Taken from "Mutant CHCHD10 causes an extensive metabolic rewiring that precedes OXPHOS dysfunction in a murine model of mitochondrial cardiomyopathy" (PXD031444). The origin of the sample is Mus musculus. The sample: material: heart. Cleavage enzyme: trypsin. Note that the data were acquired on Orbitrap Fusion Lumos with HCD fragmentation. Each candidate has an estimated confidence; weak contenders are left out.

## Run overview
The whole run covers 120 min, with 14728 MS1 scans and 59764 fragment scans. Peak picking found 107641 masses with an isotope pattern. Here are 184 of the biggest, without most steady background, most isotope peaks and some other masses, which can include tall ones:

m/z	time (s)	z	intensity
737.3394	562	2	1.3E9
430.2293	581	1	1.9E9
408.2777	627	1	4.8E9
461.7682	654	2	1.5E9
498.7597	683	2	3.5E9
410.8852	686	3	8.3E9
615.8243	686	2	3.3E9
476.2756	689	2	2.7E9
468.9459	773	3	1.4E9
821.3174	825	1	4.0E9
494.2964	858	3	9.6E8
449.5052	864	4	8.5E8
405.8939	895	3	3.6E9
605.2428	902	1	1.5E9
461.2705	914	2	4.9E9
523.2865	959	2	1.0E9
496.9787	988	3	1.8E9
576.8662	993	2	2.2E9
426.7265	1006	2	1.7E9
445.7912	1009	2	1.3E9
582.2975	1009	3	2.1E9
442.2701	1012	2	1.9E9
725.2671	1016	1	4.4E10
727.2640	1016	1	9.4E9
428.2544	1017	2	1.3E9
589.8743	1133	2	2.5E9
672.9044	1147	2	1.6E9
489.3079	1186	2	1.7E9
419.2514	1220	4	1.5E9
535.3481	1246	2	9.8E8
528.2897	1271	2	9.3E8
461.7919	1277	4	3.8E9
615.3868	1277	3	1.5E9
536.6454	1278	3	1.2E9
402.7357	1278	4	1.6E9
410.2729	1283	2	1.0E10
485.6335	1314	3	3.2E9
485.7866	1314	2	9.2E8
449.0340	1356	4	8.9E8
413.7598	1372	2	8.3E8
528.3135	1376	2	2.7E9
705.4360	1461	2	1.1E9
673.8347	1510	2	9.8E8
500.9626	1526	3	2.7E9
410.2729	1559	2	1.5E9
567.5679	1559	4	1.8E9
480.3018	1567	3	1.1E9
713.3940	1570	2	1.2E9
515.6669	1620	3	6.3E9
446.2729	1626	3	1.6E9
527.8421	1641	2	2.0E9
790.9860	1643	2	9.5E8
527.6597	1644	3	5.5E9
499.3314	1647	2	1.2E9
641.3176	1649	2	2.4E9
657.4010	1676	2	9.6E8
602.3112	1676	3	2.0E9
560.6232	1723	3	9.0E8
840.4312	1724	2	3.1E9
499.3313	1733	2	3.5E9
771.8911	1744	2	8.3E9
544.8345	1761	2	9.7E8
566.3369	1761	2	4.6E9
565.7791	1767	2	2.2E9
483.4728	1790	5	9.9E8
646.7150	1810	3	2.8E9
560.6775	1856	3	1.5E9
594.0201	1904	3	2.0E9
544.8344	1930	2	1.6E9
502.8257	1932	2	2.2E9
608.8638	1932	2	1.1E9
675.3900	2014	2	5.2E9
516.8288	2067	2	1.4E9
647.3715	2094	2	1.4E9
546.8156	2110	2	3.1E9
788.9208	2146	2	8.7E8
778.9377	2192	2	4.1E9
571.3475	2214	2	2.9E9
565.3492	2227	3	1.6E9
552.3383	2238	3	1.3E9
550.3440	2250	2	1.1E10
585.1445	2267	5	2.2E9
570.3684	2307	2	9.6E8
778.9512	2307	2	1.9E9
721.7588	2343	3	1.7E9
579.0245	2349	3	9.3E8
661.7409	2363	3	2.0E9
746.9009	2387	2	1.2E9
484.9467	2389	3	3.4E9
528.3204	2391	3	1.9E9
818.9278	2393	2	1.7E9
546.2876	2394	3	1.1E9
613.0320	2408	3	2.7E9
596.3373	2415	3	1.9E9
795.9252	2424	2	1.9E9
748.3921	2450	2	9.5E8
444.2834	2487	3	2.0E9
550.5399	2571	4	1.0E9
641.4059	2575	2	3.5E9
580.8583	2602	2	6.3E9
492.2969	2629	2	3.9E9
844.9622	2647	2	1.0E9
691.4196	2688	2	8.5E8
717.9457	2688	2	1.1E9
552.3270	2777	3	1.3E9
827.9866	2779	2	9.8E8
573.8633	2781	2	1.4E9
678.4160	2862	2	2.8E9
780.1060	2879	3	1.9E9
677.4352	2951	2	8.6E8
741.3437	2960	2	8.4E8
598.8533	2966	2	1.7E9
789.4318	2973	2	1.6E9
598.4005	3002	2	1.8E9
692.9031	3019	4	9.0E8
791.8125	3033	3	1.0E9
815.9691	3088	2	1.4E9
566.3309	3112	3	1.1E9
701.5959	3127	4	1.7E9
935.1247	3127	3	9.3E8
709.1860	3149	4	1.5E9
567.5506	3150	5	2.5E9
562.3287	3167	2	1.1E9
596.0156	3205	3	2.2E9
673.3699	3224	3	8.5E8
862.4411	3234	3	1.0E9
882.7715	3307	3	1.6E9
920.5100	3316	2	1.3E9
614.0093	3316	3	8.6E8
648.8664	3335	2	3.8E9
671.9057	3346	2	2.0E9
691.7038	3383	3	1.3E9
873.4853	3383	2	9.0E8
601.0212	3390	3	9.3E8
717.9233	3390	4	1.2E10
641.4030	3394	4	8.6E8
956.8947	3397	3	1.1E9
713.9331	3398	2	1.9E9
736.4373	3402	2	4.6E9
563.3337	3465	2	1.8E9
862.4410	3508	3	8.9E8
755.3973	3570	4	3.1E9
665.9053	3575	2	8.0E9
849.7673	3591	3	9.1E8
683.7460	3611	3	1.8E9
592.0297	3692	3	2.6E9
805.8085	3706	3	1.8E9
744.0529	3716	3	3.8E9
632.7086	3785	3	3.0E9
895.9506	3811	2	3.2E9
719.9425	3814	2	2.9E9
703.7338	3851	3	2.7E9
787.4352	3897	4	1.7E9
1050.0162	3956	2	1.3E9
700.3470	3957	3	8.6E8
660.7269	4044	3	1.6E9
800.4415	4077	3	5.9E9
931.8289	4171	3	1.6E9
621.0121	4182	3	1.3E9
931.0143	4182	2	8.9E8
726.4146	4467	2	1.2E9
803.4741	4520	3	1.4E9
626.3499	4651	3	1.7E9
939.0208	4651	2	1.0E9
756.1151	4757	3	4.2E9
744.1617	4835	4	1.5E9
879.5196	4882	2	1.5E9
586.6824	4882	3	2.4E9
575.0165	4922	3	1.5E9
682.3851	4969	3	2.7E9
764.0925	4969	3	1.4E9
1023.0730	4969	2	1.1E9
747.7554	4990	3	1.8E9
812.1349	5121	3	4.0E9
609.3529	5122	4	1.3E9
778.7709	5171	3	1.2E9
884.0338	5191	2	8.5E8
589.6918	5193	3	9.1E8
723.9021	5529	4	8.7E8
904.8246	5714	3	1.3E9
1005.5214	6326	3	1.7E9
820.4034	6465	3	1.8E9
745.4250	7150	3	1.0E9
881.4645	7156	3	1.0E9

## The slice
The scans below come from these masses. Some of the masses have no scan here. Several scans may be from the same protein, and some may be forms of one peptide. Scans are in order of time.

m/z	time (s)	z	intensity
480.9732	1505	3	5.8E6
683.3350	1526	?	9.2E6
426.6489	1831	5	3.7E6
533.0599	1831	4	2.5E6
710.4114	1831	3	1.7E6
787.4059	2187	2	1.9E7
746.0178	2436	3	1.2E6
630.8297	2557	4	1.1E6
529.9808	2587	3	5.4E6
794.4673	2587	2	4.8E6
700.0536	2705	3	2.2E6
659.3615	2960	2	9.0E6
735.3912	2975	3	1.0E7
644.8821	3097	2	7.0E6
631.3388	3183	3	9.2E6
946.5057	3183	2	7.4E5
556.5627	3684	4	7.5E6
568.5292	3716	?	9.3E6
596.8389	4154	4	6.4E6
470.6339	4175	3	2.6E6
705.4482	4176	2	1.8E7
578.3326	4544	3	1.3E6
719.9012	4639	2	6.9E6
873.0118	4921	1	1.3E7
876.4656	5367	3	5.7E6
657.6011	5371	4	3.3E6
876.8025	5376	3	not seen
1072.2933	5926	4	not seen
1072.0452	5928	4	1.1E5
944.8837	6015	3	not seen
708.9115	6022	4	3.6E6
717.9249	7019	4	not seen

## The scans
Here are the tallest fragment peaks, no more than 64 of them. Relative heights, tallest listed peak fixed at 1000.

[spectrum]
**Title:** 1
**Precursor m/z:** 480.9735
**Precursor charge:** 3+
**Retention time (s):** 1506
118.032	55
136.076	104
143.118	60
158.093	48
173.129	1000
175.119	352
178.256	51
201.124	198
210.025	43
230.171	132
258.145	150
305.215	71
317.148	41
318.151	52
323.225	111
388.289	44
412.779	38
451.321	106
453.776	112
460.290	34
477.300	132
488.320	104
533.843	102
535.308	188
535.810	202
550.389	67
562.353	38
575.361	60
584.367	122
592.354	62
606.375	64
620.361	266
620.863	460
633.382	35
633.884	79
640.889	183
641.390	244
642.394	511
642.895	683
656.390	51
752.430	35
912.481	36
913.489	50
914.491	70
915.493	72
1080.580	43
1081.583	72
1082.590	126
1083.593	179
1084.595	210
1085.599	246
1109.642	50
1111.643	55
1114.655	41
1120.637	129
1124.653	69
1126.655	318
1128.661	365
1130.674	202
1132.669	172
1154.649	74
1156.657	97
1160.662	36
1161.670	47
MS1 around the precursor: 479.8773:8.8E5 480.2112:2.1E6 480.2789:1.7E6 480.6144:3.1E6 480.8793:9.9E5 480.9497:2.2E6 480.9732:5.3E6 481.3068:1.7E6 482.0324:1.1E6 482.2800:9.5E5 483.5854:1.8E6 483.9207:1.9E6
Sequence: [TMTpro]-SK[TMTpro]EITVR, probability 90%
From: Probable ATP-dependent RNA helicase DDX5 (Ddx5, Q61656)
Labelled peaks: y1 (175.119), y4 (488.320), b2++ (412.779), b3++ (477.300), b4++ (533.843), b5++ (584.367), y1-NH3 (158.093), b5-H2O++ (575.361), tag ion (305.215)

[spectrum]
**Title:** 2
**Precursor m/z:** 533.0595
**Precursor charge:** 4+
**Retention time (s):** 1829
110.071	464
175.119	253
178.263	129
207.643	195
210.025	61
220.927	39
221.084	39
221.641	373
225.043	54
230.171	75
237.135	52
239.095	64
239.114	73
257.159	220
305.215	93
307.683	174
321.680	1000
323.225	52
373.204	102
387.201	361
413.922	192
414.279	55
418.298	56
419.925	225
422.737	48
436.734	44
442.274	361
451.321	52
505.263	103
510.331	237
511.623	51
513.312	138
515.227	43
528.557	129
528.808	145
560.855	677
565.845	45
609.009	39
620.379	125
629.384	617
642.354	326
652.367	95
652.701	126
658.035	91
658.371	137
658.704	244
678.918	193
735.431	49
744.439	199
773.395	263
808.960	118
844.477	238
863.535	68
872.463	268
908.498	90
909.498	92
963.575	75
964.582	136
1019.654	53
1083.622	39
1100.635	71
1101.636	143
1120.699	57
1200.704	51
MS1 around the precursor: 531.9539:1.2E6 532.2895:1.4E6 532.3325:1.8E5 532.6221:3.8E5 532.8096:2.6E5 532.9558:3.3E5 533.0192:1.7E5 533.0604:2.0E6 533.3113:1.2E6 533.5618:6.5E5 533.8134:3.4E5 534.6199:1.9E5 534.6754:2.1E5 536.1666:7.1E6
Sequence: [TMTpro]-HAEMVHTGLK[TMTpro]LER, probability 99%
From: Adenylyl cyclase-associated protein 1 (Cap1, P40124)
Labelled peaks: y1 (175.119), y6 (1019.654), y6++ (510.331), y7 (1120.699), y7++ (560.855), y8++ (629.384), y8+++ (419.925), y9++ (678.918), y10++ (744.439), y11++ (808.960), y12++ (844.477), b1 (442.274), b1++ (221.641), b2 (513.312), b2++ (257.159), b3 (642.354), b3++ (321.680), b4 (773.395), b4++ (387.201), b5 (872.463), b5++ (436.734), b6++ (505.263), b12+++ (652.367), y8-H2O++ (620.379), y10-H2O++ (735.431), a1 (414.279), precursor-H2O++++ (528.557), precursor-NH3++++ (528.808), internal VH (237.135), internal HT (239.114), imm. H (110.071), tag ion (305.215), b12+++ isotope (652.701)

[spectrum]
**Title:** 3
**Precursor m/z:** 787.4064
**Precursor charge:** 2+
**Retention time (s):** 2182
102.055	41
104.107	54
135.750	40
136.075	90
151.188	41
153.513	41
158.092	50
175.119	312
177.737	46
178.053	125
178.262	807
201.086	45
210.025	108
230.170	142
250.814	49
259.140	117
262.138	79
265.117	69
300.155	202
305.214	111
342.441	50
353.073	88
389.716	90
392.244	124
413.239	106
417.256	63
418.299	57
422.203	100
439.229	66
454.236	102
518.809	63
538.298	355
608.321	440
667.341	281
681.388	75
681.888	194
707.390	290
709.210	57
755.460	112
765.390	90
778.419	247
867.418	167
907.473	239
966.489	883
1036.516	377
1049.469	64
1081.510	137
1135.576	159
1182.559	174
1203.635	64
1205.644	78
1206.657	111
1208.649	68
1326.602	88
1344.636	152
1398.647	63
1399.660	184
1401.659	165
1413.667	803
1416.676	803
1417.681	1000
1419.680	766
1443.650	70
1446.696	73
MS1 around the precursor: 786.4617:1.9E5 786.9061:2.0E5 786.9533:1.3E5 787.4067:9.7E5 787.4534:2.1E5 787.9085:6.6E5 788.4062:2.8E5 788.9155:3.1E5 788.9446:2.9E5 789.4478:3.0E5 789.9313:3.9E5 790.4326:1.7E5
Sequence: [TMTpro]-STDVAEEVYTR, probability 99%
From: Guanine deaminase (Gda, Q9R111)
Labelled peaks: y1 (175.119), y3 (439.229), y4 (538.298), y5 (667.341), y7 (867.418), y8 (966.489), y9 (1081.510), y10 (1182.559), b1 (392.244), b3 (608.321), b4 (707.390), b5 (778.419), b6 (907.473), b7 (1036.516), b8 (1135.576), y1-NH3 (158.092), y2-NH3 (259.140), y3-NH3 (422.203), internal VAE (300.155), imm. E (102.055), imm. Y (136.075), tag ion (305.214)

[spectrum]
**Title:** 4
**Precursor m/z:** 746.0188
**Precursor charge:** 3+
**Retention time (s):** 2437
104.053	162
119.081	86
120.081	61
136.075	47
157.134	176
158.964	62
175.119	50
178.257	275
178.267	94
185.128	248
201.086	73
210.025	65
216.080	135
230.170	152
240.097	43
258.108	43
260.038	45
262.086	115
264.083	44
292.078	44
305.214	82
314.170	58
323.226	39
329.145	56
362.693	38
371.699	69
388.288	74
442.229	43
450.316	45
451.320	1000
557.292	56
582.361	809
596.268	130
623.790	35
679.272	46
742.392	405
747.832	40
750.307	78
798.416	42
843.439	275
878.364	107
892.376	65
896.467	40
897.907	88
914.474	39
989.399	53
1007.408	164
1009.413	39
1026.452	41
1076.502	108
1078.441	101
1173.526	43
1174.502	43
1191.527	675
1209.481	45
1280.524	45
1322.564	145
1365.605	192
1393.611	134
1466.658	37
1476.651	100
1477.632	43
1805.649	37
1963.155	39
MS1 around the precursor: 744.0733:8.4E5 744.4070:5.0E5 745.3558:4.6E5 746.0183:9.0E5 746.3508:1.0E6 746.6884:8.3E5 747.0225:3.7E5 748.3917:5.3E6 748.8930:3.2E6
Sequence: LAEQAERYDDMATC[Carbamidomethyl]MK[TMTpro], probability 99%
From: 14-3-3 protein theta (Ywhaq, P68254)
Labelled peaks: y1 (451.320), y2 (582.361), y3 (742.392), y3++ (371.699), y4 (843.439), y5 (914.474), y12++ (897.907), y14++ (1026.452), b2 (185.128), b3 (314.170), b4 (442.229), b7 (798.416), b9 (1076.502), b10 (1191.527), b10++ (596.268), b11 (1322.564), b12 (1393.611), b13++ (747.832), y5-H2O (896.467), b10-H2O (1173.526), b10-NH3 (1174.502), b13-H2O (1476.651), b13-NH3 (1477.632), a2 (157.134), a12 (1365.605), internal AE (201.086), internal EQ-H2O (240.097), internal EQ (258.108), internal TC[Carbamidomethyl] (262.086), internal C[Carbamidomethyl]M-CO (264.083), internal C[Carbamidomethyl]M (292.078), internal AEQ (329.145), imm. M (104.053), imm. Y (136.075), tag ion (305.214)

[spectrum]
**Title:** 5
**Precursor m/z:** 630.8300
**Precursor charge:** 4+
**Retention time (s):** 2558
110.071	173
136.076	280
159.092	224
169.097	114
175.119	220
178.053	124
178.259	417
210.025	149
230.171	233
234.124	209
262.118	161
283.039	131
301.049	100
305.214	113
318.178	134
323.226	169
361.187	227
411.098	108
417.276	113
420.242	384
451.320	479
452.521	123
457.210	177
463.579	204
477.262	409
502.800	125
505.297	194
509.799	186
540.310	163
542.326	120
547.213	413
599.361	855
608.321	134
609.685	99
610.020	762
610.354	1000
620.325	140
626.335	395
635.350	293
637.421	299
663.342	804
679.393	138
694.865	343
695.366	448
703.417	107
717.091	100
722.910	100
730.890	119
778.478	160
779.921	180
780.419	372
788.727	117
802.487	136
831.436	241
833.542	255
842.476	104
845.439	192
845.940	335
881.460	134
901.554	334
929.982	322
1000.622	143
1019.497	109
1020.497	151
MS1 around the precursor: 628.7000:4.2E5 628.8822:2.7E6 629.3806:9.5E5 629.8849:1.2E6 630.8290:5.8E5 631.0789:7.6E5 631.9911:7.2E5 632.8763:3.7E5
Sequence: [TMTpro]-DGWPAMGIHGDK[TMTpro]SQQER, probability 99%
From: Probable ATP-dependent RNA helicase DDX5 (Ddx5, Q61656)
Labelled peaks: y1 (175.119), y6++ (540.310), y8++ (626.335), y9++ (694.865), y9+++ (463.579), y11++ (779.921), y12++ (845.439), b1 (420.242), b2 (477.262), b3 (663.342), b5 (831.436), b7 (1019.497), a3 (635.350), imm. H (110.071), imm. W (159.092), tag ion (305.214), y9++ isotope (695.366), y12++ isotope (845.940)

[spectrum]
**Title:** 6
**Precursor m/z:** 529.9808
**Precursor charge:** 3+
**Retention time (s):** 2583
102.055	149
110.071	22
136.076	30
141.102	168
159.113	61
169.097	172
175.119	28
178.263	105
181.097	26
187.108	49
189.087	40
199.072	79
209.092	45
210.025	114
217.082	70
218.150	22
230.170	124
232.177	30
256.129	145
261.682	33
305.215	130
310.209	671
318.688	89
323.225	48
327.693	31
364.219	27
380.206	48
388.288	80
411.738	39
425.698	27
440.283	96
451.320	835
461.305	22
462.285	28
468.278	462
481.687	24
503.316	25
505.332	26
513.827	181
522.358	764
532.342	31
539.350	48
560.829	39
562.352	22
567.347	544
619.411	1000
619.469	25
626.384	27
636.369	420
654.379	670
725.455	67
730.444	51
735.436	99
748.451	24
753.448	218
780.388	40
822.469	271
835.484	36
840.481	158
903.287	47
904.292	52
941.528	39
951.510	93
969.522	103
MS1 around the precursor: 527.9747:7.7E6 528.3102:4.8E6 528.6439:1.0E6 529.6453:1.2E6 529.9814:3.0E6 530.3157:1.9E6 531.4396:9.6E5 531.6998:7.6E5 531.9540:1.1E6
Sequence: [TMTpro]-YVSVSEPAK[TMTpro], probability 99%
From: Phospholipase A-2-activating protein (Plaa, P27612)
Labelled peaks: y1 (451.320), y2 (522.358), y2++ (261.682), y3 (619.411), y3++ (310.209), y4 (748.451), y5 (835.484), y8++ (560.829), b1 (468.278), b2 (567.347), b3 (654.379), b4 (753.448), b5 (840.481), b6 (969.522), y2-NH3 (505.332), y4-H2O (730.444), b3-H2O (636.369), b4-H2O (735.436), b5-H2O (822.469), b6-H2O (951.510), a1 (440.283), a2 (539.350), a3 (626.384), a4 (725.455), a6 (941.528), internal PA-CO (141.102), internal VS-CO (159.113), internal PA (169.097), internal VS (187.108), internal SE-CO (189.087), internal SE-H2O (199.072), internal SE (217.082), imm. E (102.055), imm. Y (136.076), tag ion (305.215)

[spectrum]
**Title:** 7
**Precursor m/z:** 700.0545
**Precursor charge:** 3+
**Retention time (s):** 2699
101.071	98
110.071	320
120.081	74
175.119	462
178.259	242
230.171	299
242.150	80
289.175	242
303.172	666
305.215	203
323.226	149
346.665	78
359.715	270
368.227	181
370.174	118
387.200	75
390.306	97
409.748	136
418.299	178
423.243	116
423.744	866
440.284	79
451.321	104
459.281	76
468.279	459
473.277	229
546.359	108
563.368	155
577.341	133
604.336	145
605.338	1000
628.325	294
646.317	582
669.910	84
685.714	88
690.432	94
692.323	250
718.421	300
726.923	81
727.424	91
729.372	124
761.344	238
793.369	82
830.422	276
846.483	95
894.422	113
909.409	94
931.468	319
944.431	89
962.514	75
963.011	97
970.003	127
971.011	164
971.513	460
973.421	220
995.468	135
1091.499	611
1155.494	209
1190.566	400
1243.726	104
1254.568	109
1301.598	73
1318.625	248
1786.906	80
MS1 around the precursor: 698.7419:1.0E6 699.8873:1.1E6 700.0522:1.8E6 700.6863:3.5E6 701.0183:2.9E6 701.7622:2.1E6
Sequence: [TMTpro]-IQFK[TMTpro]PDDGTTPDR, probability 99%
From: Far upstream element-binding protein 1 (Fubp1, Q91WJ8)
Labelled peaks: y1 (175.119), y3 (387.200), y6 (646.317), y7 (761.344), y9 (973.421), b1 (418.299), b2 (546.359), b4++ (563.368), b7++ (726.923), b12++ (962.514), y3-NH3 (370.174), a1 (390.306), imm. Q (101.071), imm. F (120.081), tag ion (305.215), b7++ isotope (727.424), b12++ isotope (963.011)
Looks chimeric with: [TMTpro]-YHIQVC[Carbamidomethyl]TTTPC[Carbamidomethyl]M[Oxidation]LR/3 at m/z 700.69, with b2 (605.338), y5 (692.323), b3 (718.421), y6 (793.369), b4 (846.483), y7 (894.422), y8 (995.468), y9 (1155.494), y10 (1254.568)

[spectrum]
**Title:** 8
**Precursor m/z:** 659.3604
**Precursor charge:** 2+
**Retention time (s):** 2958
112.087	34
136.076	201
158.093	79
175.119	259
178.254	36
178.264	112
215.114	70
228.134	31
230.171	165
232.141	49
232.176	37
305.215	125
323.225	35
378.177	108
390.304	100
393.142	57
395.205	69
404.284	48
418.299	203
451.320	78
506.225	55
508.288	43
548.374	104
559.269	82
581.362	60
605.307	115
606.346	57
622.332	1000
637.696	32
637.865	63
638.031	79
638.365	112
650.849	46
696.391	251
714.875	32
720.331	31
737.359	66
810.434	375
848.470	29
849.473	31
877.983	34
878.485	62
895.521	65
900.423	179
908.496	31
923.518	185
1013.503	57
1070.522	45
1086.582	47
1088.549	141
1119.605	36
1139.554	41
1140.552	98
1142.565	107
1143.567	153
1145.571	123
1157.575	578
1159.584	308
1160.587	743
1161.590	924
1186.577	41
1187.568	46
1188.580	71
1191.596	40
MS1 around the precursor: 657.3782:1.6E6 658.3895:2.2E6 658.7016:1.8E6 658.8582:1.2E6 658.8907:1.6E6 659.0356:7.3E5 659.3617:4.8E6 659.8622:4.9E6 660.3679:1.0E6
Sequence: [TMTpro]-IYDNLYGR, probability 99%
From: Phosphatidylinositol-glycan-specific phospholipase D (Gpld1, Q8VCU2)
Labelled peaks: y1 (175.119), y2 (232.141), y3 (395.205), y4 (508.288), y5 (622.332), y6 (737.359), y7 (900.423), b1 (418.299), b2 (581.362), b3 (696.391), b4 (810.434), b5 (923.518), b6 (1086.582), y1-NH3 (158.093), y2-NH3 (215.114), y3-NH3 (378.177), y5-NH3 (605.307), y6-NH3 (720.331), a1 (390.304), a5 (895.521), precursor-NH3++ (650.849), internal NL (228.134), internal YDN (393.142), internal YDNL (506.225), imm. R-NH3 (112.087), imm. Y (136.076), tag ion (305.215)

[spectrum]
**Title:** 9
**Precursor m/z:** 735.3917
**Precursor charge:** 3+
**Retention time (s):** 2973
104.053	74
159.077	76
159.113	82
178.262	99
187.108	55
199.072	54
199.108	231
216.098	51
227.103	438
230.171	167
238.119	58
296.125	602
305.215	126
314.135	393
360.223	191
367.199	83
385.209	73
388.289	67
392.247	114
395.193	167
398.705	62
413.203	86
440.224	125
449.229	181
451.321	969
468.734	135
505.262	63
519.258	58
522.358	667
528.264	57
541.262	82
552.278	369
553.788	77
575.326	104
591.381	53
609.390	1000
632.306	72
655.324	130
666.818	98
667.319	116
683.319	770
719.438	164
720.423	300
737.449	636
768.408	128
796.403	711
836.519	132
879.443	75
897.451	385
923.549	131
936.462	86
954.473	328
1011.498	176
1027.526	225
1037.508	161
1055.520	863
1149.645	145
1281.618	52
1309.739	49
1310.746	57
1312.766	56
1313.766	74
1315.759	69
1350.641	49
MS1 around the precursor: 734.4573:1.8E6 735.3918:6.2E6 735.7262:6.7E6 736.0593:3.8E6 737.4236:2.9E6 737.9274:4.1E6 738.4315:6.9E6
Sequence: [TMTpro]-SC[Carbamidomethyl]MLTGTPESVQSAK[TMTpro], probability 99%
From: Far upstream element-binding protein 1 (Fubp1, Q91WJ8)
Labelled peaks: y1 (451.321), y2 (522.358), y3 (609.390), y4 (737.449), y5 (836.519), y6 (923.549), y8 (1149.645), y8++ (575.326), b1 (392.247), b2 (552.278), b3 (683.319), b4 (796.403), b5 (897.451), b6 (954.473), b7 (1055.520), b9 (1281.618), y3-H2O (591.381), y4-H2O (719.438), y4-NH3 (720.423), y4-H2O++ (360.223), b5-H2O (879.443), b6-H2O (936.462), b7-H2O (1037.508), b10-H2O (1350.641), a3 (655.324), a4 (768.408), a7 (1027.526), internal TG (159.077), internal SV-CO (159.113), internal SV (187.108), internal TP (199.108), internal QS (216.098), internal PE (227.103), internal PES-H2O (296.125), internal PES (314.135), internal PESV (413.203), internal PESVQ (541.262), imm. M (104.053), tag ion (305.215)

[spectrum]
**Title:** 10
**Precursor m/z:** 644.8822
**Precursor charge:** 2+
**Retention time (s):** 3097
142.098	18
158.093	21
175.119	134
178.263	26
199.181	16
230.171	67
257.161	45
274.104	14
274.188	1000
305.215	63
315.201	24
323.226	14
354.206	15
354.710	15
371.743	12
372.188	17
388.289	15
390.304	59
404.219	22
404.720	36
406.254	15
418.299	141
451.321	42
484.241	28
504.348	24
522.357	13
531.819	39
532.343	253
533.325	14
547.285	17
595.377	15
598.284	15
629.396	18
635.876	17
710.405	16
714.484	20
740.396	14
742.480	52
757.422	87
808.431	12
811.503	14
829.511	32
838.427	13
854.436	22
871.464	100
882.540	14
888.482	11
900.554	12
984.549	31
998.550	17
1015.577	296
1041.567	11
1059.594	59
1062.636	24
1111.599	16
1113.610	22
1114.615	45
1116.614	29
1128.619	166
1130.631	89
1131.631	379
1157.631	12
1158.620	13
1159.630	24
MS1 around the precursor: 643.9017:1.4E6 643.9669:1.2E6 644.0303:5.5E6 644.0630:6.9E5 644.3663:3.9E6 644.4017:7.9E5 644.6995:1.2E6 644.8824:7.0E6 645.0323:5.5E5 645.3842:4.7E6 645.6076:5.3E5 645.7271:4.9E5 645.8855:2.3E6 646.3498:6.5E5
Sequence: [TMTpro]-LNPLSADVR, probability 99%
From: Leucine-rich repeat-containing protein 20 (Lrrc20, Q8CI70)
Labelled peaks: y1 (175.119), y2 (274.188), y5 (547.285), y7 (757.422), y8 (871.464), b1 (418.299), b2 (532.343), b3 (629.396), b4 (742.480), b5 (829.511), b6 (900.554), b7 (1015.577), y1-NH3 (158.093), y2-NH3 (257.161), y3-NH3 (372.188), y7-NH3 (740.396), y8-NH3 (854.436), b5-H2O (811.503), b6-H2O (882.540), b7-NH3 (998.550), a1 (390.304), a2 (504.348), a4 (714.484), precursor-H2O++ (635.876), internal SAD (274.104), internal PLSAD (484.241), tag ion (305.215)

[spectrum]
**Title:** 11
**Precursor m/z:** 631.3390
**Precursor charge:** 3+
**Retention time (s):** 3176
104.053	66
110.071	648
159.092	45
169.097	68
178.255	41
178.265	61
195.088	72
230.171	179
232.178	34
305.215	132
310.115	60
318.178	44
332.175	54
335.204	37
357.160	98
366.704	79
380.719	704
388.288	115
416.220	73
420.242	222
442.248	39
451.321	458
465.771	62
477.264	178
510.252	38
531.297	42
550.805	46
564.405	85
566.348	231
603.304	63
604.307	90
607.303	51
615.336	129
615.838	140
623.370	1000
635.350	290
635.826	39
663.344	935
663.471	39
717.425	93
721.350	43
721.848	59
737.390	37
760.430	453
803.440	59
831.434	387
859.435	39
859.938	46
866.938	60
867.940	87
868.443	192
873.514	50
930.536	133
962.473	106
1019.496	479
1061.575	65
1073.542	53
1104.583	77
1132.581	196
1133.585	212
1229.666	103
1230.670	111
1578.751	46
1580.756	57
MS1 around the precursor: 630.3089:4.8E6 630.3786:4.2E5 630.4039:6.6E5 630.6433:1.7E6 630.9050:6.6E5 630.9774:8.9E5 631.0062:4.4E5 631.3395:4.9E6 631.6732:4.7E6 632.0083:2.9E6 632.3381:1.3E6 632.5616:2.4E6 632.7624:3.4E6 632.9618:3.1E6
Relative to scan 5, the neutral mass is about 628.30 Da lighter. Recurring here: that scan's b1, b2, b3, b5 and b7. Shifted by that mass, divided by the ion's charge: that scan's y9++ to 380.719 (y4++ here), y11++ to 465.771 (y6++ here).
Sequence: [TMTpro]-DGWPAMGIHGDK[TMTpro], probability 99%
From: Probable ATP-dependent RNA helicase DDX5 (Ddx5, Q61656)
Labelled peaks: y1 (451.321), y2 (566.348), y3 (623.370), y4 (760.430), y4++ (380.719), y5 (873.514), y6 (930.536), y6++ (465.771), y7 (1061.575), y9 (1229.666), y9++ (615.336), b1 (420.242), b2 (477.264), b3 (663.344), b5 (831.434), b6 (962.473), b7 (1019.496), b8 (1132.581), b11++ (721.350), a3 (635.350), a5 (803.440), a8 (1104.583), internal PA (169.097), internal HG (195.088), internal HGD (310.115), internal PAMG (357.160), internal PAMGIH (607.303), imm. M (104.053), imm. H (110.071), imm. W (159.092), tag ion (305.215), y9++ isotope (615.838), b11++ isotope (721.848), b8 isotope (1133.585), y9 isotope (1230.670)

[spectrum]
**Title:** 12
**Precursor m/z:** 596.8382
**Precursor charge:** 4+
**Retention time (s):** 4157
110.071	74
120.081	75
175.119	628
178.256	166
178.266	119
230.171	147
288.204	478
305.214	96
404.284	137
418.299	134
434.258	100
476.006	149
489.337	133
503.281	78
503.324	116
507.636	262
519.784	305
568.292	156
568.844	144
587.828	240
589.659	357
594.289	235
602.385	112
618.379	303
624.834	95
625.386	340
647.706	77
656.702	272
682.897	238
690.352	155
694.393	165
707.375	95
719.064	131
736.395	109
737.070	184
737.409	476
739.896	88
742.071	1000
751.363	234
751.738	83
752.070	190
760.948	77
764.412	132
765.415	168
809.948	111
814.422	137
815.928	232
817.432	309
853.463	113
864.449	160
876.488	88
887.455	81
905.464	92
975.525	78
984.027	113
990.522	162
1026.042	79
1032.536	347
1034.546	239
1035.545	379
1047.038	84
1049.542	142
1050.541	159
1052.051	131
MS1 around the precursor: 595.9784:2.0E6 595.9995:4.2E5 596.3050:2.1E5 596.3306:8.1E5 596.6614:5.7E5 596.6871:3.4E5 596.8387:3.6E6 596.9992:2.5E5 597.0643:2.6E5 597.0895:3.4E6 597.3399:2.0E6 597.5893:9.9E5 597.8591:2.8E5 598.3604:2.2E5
Sequence: [TMTpro]-LAEMDRDLMVGK[TMTpro]LER, probability 99%
From: Protein LZIC (Lzic, Q8K3C3)
Labelled peaks: y1 (175.119), y6++ (503.324), y7++ (568.844), y8++ (625.386), y9++ (682.897), y10++ (760.948), y10+++ (507.636), y12+++ (589.659), y14++ (984.027), b1 (418.299), b2 (489.337), b3 (618.379), b5 (864.449), b7++ (568.292), b8++ (624.834), b9++ (690.352), b12+++ (656.702), b13+++ (694.393), b14+++ (737.409), y11-NH3++ (809.948), tag ion (305.214)

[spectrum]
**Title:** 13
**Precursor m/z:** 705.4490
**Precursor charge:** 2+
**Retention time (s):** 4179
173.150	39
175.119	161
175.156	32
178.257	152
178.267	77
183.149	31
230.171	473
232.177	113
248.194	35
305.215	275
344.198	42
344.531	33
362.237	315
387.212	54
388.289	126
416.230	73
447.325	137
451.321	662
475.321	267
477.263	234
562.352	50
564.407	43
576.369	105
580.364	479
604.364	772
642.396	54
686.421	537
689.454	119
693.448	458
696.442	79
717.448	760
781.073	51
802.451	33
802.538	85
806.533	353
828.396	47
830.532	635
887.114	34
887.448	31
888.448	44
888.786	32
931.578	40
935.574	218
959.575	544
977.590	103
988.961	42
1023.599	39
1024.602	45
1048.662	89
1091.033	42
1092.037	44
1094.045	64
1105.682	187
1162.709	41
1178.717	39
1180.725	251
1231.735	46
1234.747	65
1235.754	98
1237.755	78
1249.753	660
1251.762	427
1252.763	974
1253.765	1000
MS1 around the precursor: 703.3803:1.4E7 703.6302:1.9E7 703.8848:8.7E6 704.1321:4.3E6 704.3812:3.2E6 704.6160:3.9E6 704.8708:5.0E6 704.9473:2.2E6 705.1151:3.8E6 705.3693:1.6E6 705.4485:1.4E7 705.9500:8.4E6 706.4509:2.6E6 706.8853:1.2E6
Sequence: [TMTpro]-GLELLEK[TMTpro], probability 99%
From: Immunoglobulin-binding protein 1 (Igbp1, Q61249)
Labelled peaks: y1 (451.321), y2 (580.364), y3 (693.448), y4 (806.533), y5 (935.574), y6 (1048.662), b1 (362.237), b2 (475.321), b3 (604.364), b4 (717.448), b5 (830.532), b6 (959.575), y2-H2O (562.352), a2 (447.325), a3 (576.369), a4 (689.454), a5 (802.538), a6 (931.578), precursor-H2O++ (696.442), tag ion (305.215)

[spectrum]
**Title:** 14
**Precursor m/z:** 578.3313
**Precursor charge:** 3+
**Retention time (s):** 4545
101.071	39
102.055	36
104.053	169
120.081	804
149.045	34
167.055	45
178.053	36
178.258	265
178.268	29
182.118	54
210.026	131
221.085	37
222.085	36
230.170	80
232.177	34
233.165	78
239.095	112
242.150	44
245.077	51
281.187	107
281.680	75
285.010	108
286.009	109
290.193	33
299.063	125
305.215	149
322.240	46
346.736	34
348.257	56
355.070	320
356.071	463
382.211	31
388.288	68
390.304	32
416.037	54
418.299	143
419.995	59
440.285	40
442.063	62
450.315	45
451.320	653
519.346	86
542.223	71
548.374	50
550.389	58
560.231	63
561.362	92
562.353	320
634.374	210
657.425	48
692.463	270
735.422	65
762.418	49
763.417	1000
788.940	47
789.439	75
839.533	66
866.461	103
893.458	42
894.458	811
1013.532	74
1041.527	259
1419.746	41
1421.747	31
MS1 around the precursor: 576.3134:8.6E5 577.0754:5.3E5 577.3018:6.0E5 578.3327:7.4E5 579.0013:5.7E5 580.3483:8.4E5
Sequence: [TMTpro]-LTDEMFLQK[TMTpro], probability 99%
From: Protein phosphatase 1F (Ppm1f, Q8CGA0)
Labelled peaks: y1 (451.320), y2++ (290.193), y3 (692.463), y3++ (346.736), y4 (839.533), b1 (418.299), b2 (519.346), b3 (634.374), b4 (763.417), b5 (894.458), b6 (1041.527), y2-NH3 (562.353), y2-NH3++ (281.680), a1 (390.304), a4 (735.422), a5 (866.461), a6 (1013.532), internal LQ (242.150), internal DE (245.077), imm. Q (101.071), imm. E (102.055), imm. M (104.053), imm. F (120.081), tag ion (305.215)

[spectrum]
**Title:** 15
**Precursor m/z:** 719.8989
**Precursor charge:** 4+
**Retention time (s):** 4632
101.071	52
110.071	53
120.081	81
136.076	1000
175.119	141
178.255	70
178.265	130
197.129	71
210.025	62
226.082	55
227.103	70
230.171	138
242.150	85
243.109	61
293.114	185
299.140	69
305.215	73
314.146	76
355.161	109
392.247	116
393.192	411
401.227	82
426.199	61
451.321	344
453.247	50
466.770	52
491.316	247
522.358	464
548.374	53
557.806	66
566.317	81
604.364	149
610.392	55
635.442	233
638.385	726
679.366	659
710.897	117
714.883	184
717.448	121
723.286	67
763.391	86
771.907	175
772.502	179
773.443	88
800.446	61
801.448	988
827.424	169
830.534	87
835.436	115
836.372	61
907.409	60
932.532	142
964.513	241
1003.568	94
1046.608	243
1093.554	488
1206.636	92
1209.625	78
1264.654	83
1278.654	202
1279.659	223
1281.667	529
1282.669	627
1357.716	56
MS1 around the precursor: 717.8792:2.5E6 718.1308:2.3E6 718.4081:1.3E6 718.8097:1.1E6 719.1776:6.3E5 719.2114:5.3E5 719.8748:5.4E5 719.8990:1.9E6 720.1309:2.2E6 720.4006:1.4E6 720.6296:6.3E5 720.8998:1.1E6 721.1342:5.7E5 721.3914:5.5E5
Sequence: not identified

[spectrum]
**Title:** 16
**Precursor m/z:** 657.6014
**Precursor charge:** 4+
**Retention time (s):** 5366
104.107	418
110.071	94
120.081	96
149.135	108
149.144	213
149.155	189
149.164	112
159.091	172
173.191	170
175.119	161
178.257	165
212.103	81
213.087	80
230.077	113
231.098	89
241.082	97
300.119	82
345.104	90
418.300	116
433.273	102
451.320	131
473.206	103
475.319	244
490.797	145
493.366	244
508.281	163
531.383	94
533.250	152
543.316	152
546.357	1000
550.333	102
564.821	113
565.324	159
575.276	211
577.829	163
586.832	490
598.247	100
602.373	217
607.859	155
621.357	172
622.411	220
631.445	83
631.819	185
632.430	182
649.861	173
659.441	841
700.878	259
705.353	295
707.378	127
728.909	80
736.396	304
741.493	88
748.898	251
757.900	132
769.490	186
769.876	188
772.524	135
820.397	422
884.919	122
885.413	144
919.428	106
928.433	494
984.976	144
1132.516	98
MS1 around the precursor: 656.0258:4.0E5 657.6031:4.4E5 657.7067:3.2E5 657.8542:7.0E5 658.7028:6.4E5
Sequence: [TMTpro]-GLAILSETEFLSC[Carbamidomethyl]ANDASIRR, probability 99%
From: Phospholipase A-2-activating protein (Plaa, P27612)
Labelled peaks: y1 (175.119), y5 (602.373), y10++ (575.276), y11++ (631.819), y12++ (705.353), y13++ (769.876), y14++ (820.397), y15++ (884.919), y16++ (928.433), y17++ (984.976), b2 (475.319), b3 (546.357), b4 (659.441), b5 (772.524), y10-NH3 (1132.516), y16-H2O++ (919.428), a4 (631.445), internal ET-H2O (213.087), internal ND (230.077), internal ET (231.098), imm. F (120.081), y15++ isotope (885.413)

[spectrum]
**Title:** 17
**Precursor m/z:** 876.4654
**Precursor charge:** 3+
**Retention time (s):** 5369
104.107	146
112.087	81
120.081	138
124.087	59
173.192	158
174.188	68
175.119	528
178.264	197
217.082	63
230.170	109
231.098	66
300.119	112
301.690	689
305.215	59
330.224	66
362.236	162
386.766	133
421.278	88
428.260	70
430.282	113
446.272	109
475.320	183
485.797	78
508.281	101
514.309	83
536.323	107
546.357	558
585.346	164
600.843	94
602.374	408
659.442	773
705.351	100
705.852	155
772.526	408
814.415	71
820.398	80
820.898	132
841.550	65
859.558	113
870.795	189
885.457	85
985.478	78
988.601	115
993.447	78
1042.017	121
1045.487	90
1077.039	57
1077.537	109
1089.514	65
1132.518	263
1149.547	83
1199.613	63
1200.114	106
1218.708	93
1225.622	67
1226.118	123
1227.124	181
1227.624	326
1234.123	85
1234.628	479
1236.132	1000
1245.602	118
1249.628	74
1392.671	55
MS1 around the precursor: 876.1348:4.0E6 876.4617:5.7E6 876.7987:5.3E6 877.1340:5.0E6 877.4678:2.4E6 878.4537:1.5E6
Same neutral mass as scan 16, at another charge and at about the same time. The peaks in common include scan 16's b2, b3, b4, b5, y1, y5, y12++ and y14++.
Sequence: [TMTpro]-GLAILSETEFLSC[Carbamidomethyl]ANDASIRR, probability 99%
From: Phospholipase A-2-activating protein (Plaa, P27612)
Labelled peaks: y1 (175.119), y5 (602.374), y5++ (301.690), y10 (1149.547), y12++ (705.351), y14++ (820.398), y19++ (1077.039), b1 (362.236), b2 (475.320), b3 (546.357), b4 (659.442), b5 (772.526), b6 (859.558), b7 (988.601), y4-NH3 (514.309), y5-NH3 (585.346), y7-NH3 (814.415), y8-NH3 (885.457), y9-NH3 (1045.487), y10-NH3 (1132.518), y11-NH3 (1245.602), y12-NH3 (1392.671), b6-H2O (841.550), precursor-NH3+++ (870.795), internal SE (217.082), internal ET (231.098), internal ASIR (428.260), imm. R-NH3 (112.087), imm. F (120.081), tag ion (305.215), y12++ isotope (705.852), y14++ isotope (820.898), y19++ isotope (1077.537)

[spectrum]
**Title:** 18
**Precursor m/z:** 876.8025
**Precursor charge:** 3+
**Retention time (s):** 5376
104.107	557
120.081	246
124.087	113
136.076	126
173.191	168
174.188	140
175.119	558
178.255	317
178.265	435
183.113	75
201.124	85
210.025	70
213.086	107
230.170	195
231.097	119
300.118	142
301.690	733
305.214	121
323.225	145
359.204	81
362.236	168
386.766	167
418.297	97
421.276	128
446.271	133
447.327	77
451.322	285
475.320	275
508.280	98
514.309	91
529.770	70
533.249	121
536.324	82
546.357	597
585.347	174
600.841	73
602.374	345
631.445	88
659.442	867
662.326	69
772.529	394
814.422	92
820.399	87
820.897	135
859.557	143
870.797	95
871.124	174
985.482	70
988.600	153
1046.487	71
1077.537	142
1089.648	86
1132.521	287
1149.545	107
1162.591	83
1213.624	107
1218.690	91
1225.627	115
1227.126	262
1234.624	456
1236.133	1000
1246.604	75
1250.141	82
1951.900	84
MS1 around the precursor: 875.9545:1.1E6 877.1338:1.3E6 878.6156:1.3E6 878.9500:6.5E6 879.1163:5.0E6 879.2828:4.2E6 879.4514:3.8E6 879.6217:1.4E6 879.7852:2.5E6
Sequence: [TMTpro]-GLAILSETEFLSC[Carbamidomethyl]ANDASIRR picked at isotope +1, probability 99%
From: Phospholipase A-2-activating protein (Plaa, P27612)
Labelled peaks: y1 (175.119), y5 (602.374), y5++ (301.690), y6++ (359.204), y10 (1149.545), y14++ (820.399), b1 (362.236), b2 (475.320), b3 (546.357), b4 (659.442), b5 (772.529), b6 (859.557), b7 (988.600), b8 (1089.648), b9 (1218.690), y4-NH3 (514.309), y5-NH3 (585.347), y7-NH3 (814.422), y10-NH3 (1132.521), a2 (447.327), a4 (631.445), precursor-NH3+++ (870.797), internal LS-H2O (183.113), internal LS (201.124), internal ET-H2O (213.086), internal ET (231.097), imm. F (120.081), tag ion (305.214), y14++ isotope (820.897), precursor-NH3+++ isotope (871.124)

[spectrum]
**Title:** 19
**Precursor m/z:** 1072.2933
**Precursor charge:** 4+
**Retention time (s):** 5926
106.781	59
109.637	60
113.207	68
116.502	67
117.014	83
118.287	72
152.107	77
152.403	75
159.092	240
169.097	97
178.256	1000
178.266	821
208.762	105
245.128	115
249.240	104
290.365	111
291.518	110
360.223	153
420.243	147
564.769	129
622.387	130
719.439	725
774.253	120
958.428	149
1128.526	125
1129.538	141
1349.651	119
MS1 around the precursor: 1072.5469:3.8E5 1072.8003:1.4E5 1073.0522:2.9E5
Sequence: [TMTpro]-DTYC[Carbamidomethyl]NLGWTLLATDADGDGRHDLVISSPFAPGGGK[TMTpro] picked at isotope +1, probability 60%
From: Phosphatidylinositol-glycan-specific phospholipase D (Gpld1, Q8VCU2), if the peptide is right
Labelled peaks: y4 (622.387), y5 (719.439), y5++ (360.223), b1 (420.243), b5 (958.428), b7 (1128.526), imm. W (159.092), b7 isotope (1129.538)

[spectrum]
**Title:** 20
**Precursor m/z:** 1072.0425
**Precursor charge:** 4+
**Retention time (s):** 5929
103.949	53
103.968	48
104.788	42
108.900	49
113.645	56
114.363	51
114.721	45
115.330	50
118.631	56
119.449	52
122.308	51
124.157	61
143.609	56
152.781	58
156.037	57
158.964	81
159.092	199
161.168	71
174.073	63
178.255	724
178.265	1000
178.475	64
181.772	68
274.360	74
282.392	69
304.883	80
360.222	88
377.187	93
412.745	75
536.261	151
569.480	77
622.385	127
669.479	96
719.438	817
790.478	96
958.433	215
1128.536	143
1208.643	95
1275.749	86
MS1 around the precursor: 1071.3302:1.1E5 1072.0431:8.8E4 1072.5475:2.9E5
Sequence: [TMTpro]-DTYC[Carbamidomethyl]NLGWTLLATDADGDGRHDLVISSPFAPGGGK[TMTpro], probability 60%
From: Phosphatidylinositol-glycan-specific phospholipase D (Gpld1, Q8VCU2), if the peptide is right
Labelled peaks: y4 (622.385), y5 (719.438), y5++ (360.222), y6 (790.478), b5 (958.433), b7 (1128.536), imm. W (159.092)

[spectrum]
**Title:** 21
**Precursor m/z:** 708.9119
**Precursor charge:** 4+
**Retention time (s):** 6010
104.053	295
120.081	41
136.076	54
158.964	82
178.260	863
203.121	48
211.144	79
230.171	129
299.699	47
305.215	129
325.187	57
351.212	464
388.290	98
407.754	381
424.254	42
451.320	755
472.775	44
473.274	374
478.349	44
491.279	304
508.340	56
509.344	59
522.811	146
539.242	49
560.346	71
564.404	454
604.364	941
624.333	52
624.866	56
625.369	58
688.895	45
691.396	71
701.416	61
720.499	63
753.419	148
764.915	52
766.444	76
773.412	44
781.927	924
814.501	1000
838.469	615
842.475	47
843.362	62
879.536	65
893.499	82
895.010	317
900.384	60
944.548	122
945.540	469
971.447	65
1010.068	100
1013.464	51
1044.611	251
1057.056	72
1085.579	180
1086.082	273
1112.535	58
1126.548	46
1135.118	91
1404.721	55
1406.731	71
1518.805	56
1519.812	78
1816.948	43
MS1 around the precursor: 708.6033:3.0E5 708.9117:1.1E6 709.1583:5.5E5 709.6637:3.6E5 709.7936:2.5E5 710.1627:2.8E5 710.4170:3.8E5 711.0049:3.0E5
Sequence: [TMTpro]-ADIPLMVIIGEQERNEGVIK[TMTpro], probability 99%
From: Histidine--tRNA ligase, mitochondrial (Hars2, Q99KK9)
Labelled peaks: y1 (451.320), y2 (564.404), y4 (720.499), y7++ (560.346), y8++ (624.866), y9++ (688.895), y10++ (753.419), y11++ (781.927), y12++ (838.469), y13++ (895.010), y14++ (944.548), y15++ (1010.068), b2 (491.279), b3 (604.364), b4 (701.416), b5 (814.501), b6 (945.540), b7 (1044.611), b17++ (1085.579), b18++ (1135.118), y11-NH3++ (773.412), internal IP (211.144), imm. M (104.053), tag ion (305.215), y8++ isotope (625.369), b17++ isotope (1086.082)

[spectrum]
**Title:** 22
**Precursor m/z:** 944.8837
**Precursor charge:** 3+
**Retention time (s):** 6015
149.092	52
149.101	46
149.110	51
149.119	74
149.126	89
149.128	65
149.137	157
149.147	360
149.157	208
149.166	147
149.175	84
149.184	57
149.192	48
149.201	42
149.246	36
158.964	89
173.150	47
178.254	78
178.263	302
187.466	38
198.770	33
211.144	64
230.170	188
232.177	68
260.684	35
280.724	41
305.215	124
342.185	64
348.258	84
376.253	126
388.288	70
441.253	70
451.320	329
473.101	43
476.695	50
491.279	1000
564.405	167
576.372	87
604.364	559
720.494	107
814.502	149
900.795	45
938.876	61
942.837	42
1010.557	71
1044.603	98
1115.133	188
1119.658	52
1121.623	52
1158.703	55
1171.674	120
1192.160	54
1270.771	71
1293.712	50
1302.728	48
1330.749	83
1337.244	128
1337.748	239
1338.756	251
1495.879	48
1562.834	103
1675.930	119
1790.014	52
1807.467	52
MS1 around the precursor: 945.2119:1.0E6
Same neutral mass as scan 21, in a different charge state and at about the same time. Shared peaks include that scan's b2, b3, b5, b7, y1, y2 and y4.
Sequence: [TMTpro]-ADIPLMVIIGEQERNEGVIK[TMTpro], probability 90%
From: Histidine--tRNA ligase, mitochondrial (Hars2, Q99KK9)
Labelled peaks: y1 (451.320), y2 (564.405), y4 (720.494), y11 (1562.834), y12 (1675.930), y17++ (1115.133), y18++ (1171.674), b1 (376.253), b2 (491.279), b3 (604.364), b5 (814.502), b7 (1044.603), b9 (1270.771), a1 (348.258), a3 (576.372), precursor-H2O+++ (938.876), internal IP (211.144), internal PLM (342.185), internal PLMV (441.253), tag ion (305.215)

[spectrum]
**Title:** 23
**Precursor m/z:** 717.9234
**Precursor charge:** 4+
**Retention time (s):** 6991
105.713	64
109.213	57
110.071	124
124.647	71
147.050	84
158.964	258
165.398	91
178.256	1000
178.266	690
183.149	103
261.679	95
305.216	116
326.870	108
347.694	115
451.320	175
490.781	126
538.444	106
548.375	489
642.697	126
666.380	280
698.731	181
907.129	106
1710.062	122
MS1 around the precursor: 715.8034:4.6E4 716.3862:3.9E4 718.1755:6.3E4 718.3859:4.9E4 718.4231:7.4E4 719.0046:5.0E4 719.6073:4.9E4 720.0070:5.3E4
Sequence: none found

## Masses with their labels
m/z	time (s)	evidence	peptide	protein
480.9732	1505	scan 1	[TMTpro]-SK[TMTpro]EITVR	Ddx5
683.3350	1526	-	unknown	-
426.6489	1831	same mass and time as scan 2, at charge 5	[TMTpro]-HAEMVHTGLK[TMTpro]LER	Cap1
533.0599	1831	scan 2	[TMTpro]-HAEMVHTGLK[TMTpro]LER	Cap1
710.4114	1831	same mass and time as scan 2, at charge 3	[TMTpro]-HAEMVHTGLK[TMTpro]LER	Cap1
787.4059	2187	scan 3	[TMTpro]-STDVAEEVYTR	Gda
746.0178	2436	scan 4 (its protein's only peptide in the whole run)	LAEQAERYDDMATC[Carbamidomethyl]MK[TMTpro]	Ywhaq (rests on one peptide)
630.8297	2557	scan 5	[TMTpro]-DGWPAMGIHGDK[TMTpro]SQQER	Ddx5
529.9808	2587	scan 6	[TMTpro]-YVSVSEPAK[TMTpro]	Plaa
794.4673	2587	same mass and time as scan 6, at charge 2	[TMTpro]-YVSVSEPAK[TMTpro]	Plaa
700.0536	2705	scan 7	[TMTpro]-IQFK[TMTpro]PDDGTTPDR	Fubp1
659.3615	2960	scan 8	[TMTpro]-IYDNLYGR	Gpld1
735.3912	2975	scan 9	[TMTpro]-SC[Carbamidomethyl]MLTGTPESVQSAK[TMTpro]	Fubp1
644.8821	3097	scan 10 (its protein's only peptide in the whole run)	[TMTpro]-LNPLSADVR	Lrrc20 (rests on one peptide)
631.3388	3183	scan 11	[TMTpro]-DGWPAMGIHGDK[TMTpro]	Ddx5
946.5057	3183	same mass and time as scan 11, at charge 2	[TMTpro]-DGWPAMGIHGDK[TMTpro]	Ddx5
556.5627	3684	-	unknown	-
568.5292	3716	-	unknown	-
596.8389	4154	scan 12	[TMTpro]-LAEMDRDLMVGK[TMTpro]LER	Lzic
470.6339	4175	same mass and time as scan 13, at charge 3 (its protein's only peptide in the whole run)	[TMTpro]-GLELLEK[TMTpro]	Igbp1 (rests on one peptide)
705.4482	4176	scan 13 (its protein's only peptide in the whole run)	[TMTpro]-GLELLEK[TMTpro]	Igbp1 (rests on one peptide)
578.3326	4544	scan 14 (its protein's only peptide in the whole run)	[TMTpro]-LTDEMFLQK[TMTpro]	Ppm1f (rests on one peptide)
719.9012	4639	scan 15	unknown	-
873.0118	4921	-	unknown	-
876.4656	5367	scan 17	[TMTpro]-GLAILSETEFLSC[Carbamidomethyl]ANDASIRR	Plaa
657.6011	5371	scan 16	[TMTpro]-GLAILSETEFLSC[Carbamidomethyl]ANDASIRR	Plaa
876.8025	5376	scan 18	[TMTpro]-GLAILSETEFLSC[Carbamidomethyl]ANDASIRR picked at isotope +1	Plaa
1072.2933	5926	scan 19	[TMTpro]-DTYC[Carbamidomethyl]NLGWTLLATDADGDGRHDLVISSPFAPGGGK[TMTpro] picked at isotope +1 (uncertain)	Gpld1, if the peptide is right
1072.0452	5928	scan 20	[TMTpro]-DTYC[Carbamidomethyl]NLGWTLLATDADGDGRHDLVISSPFAPGGGK[TMTpro] (uncertain)	Gpld1, if the peptide is right
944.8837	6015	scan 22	[TMTpro]-ADIPLMVIIGEQERNEGVIK[TMTpro]	Hars2
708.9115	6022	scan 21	[TMTpro]-ADIPLMVIIGEQERNEGVIK[TMTpro]	Hars2
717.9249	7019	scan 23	unknown	-

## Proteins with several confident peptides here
- Scans 1, 5 and 11: 3 peptides of Probable ATP-dependent RNA helicase DDX5 (Ddx5, Q61656). These scans cover residues 79-85 and 364-380 of its 614 residues.
- Scans 6, 16, 17 and 18: 2 peptides of Phospholipase A-2-activating protein (Plaa, P27612). These scans cover residues 196-216 and 774-782 of its 794 residues.
- Scans 7 and 9: 2 peptides of Far upstream element-binding protein 1 (Fubp1, Q91WJ8). These scans cover residues 143-157 and 305-317 of its 651 residues.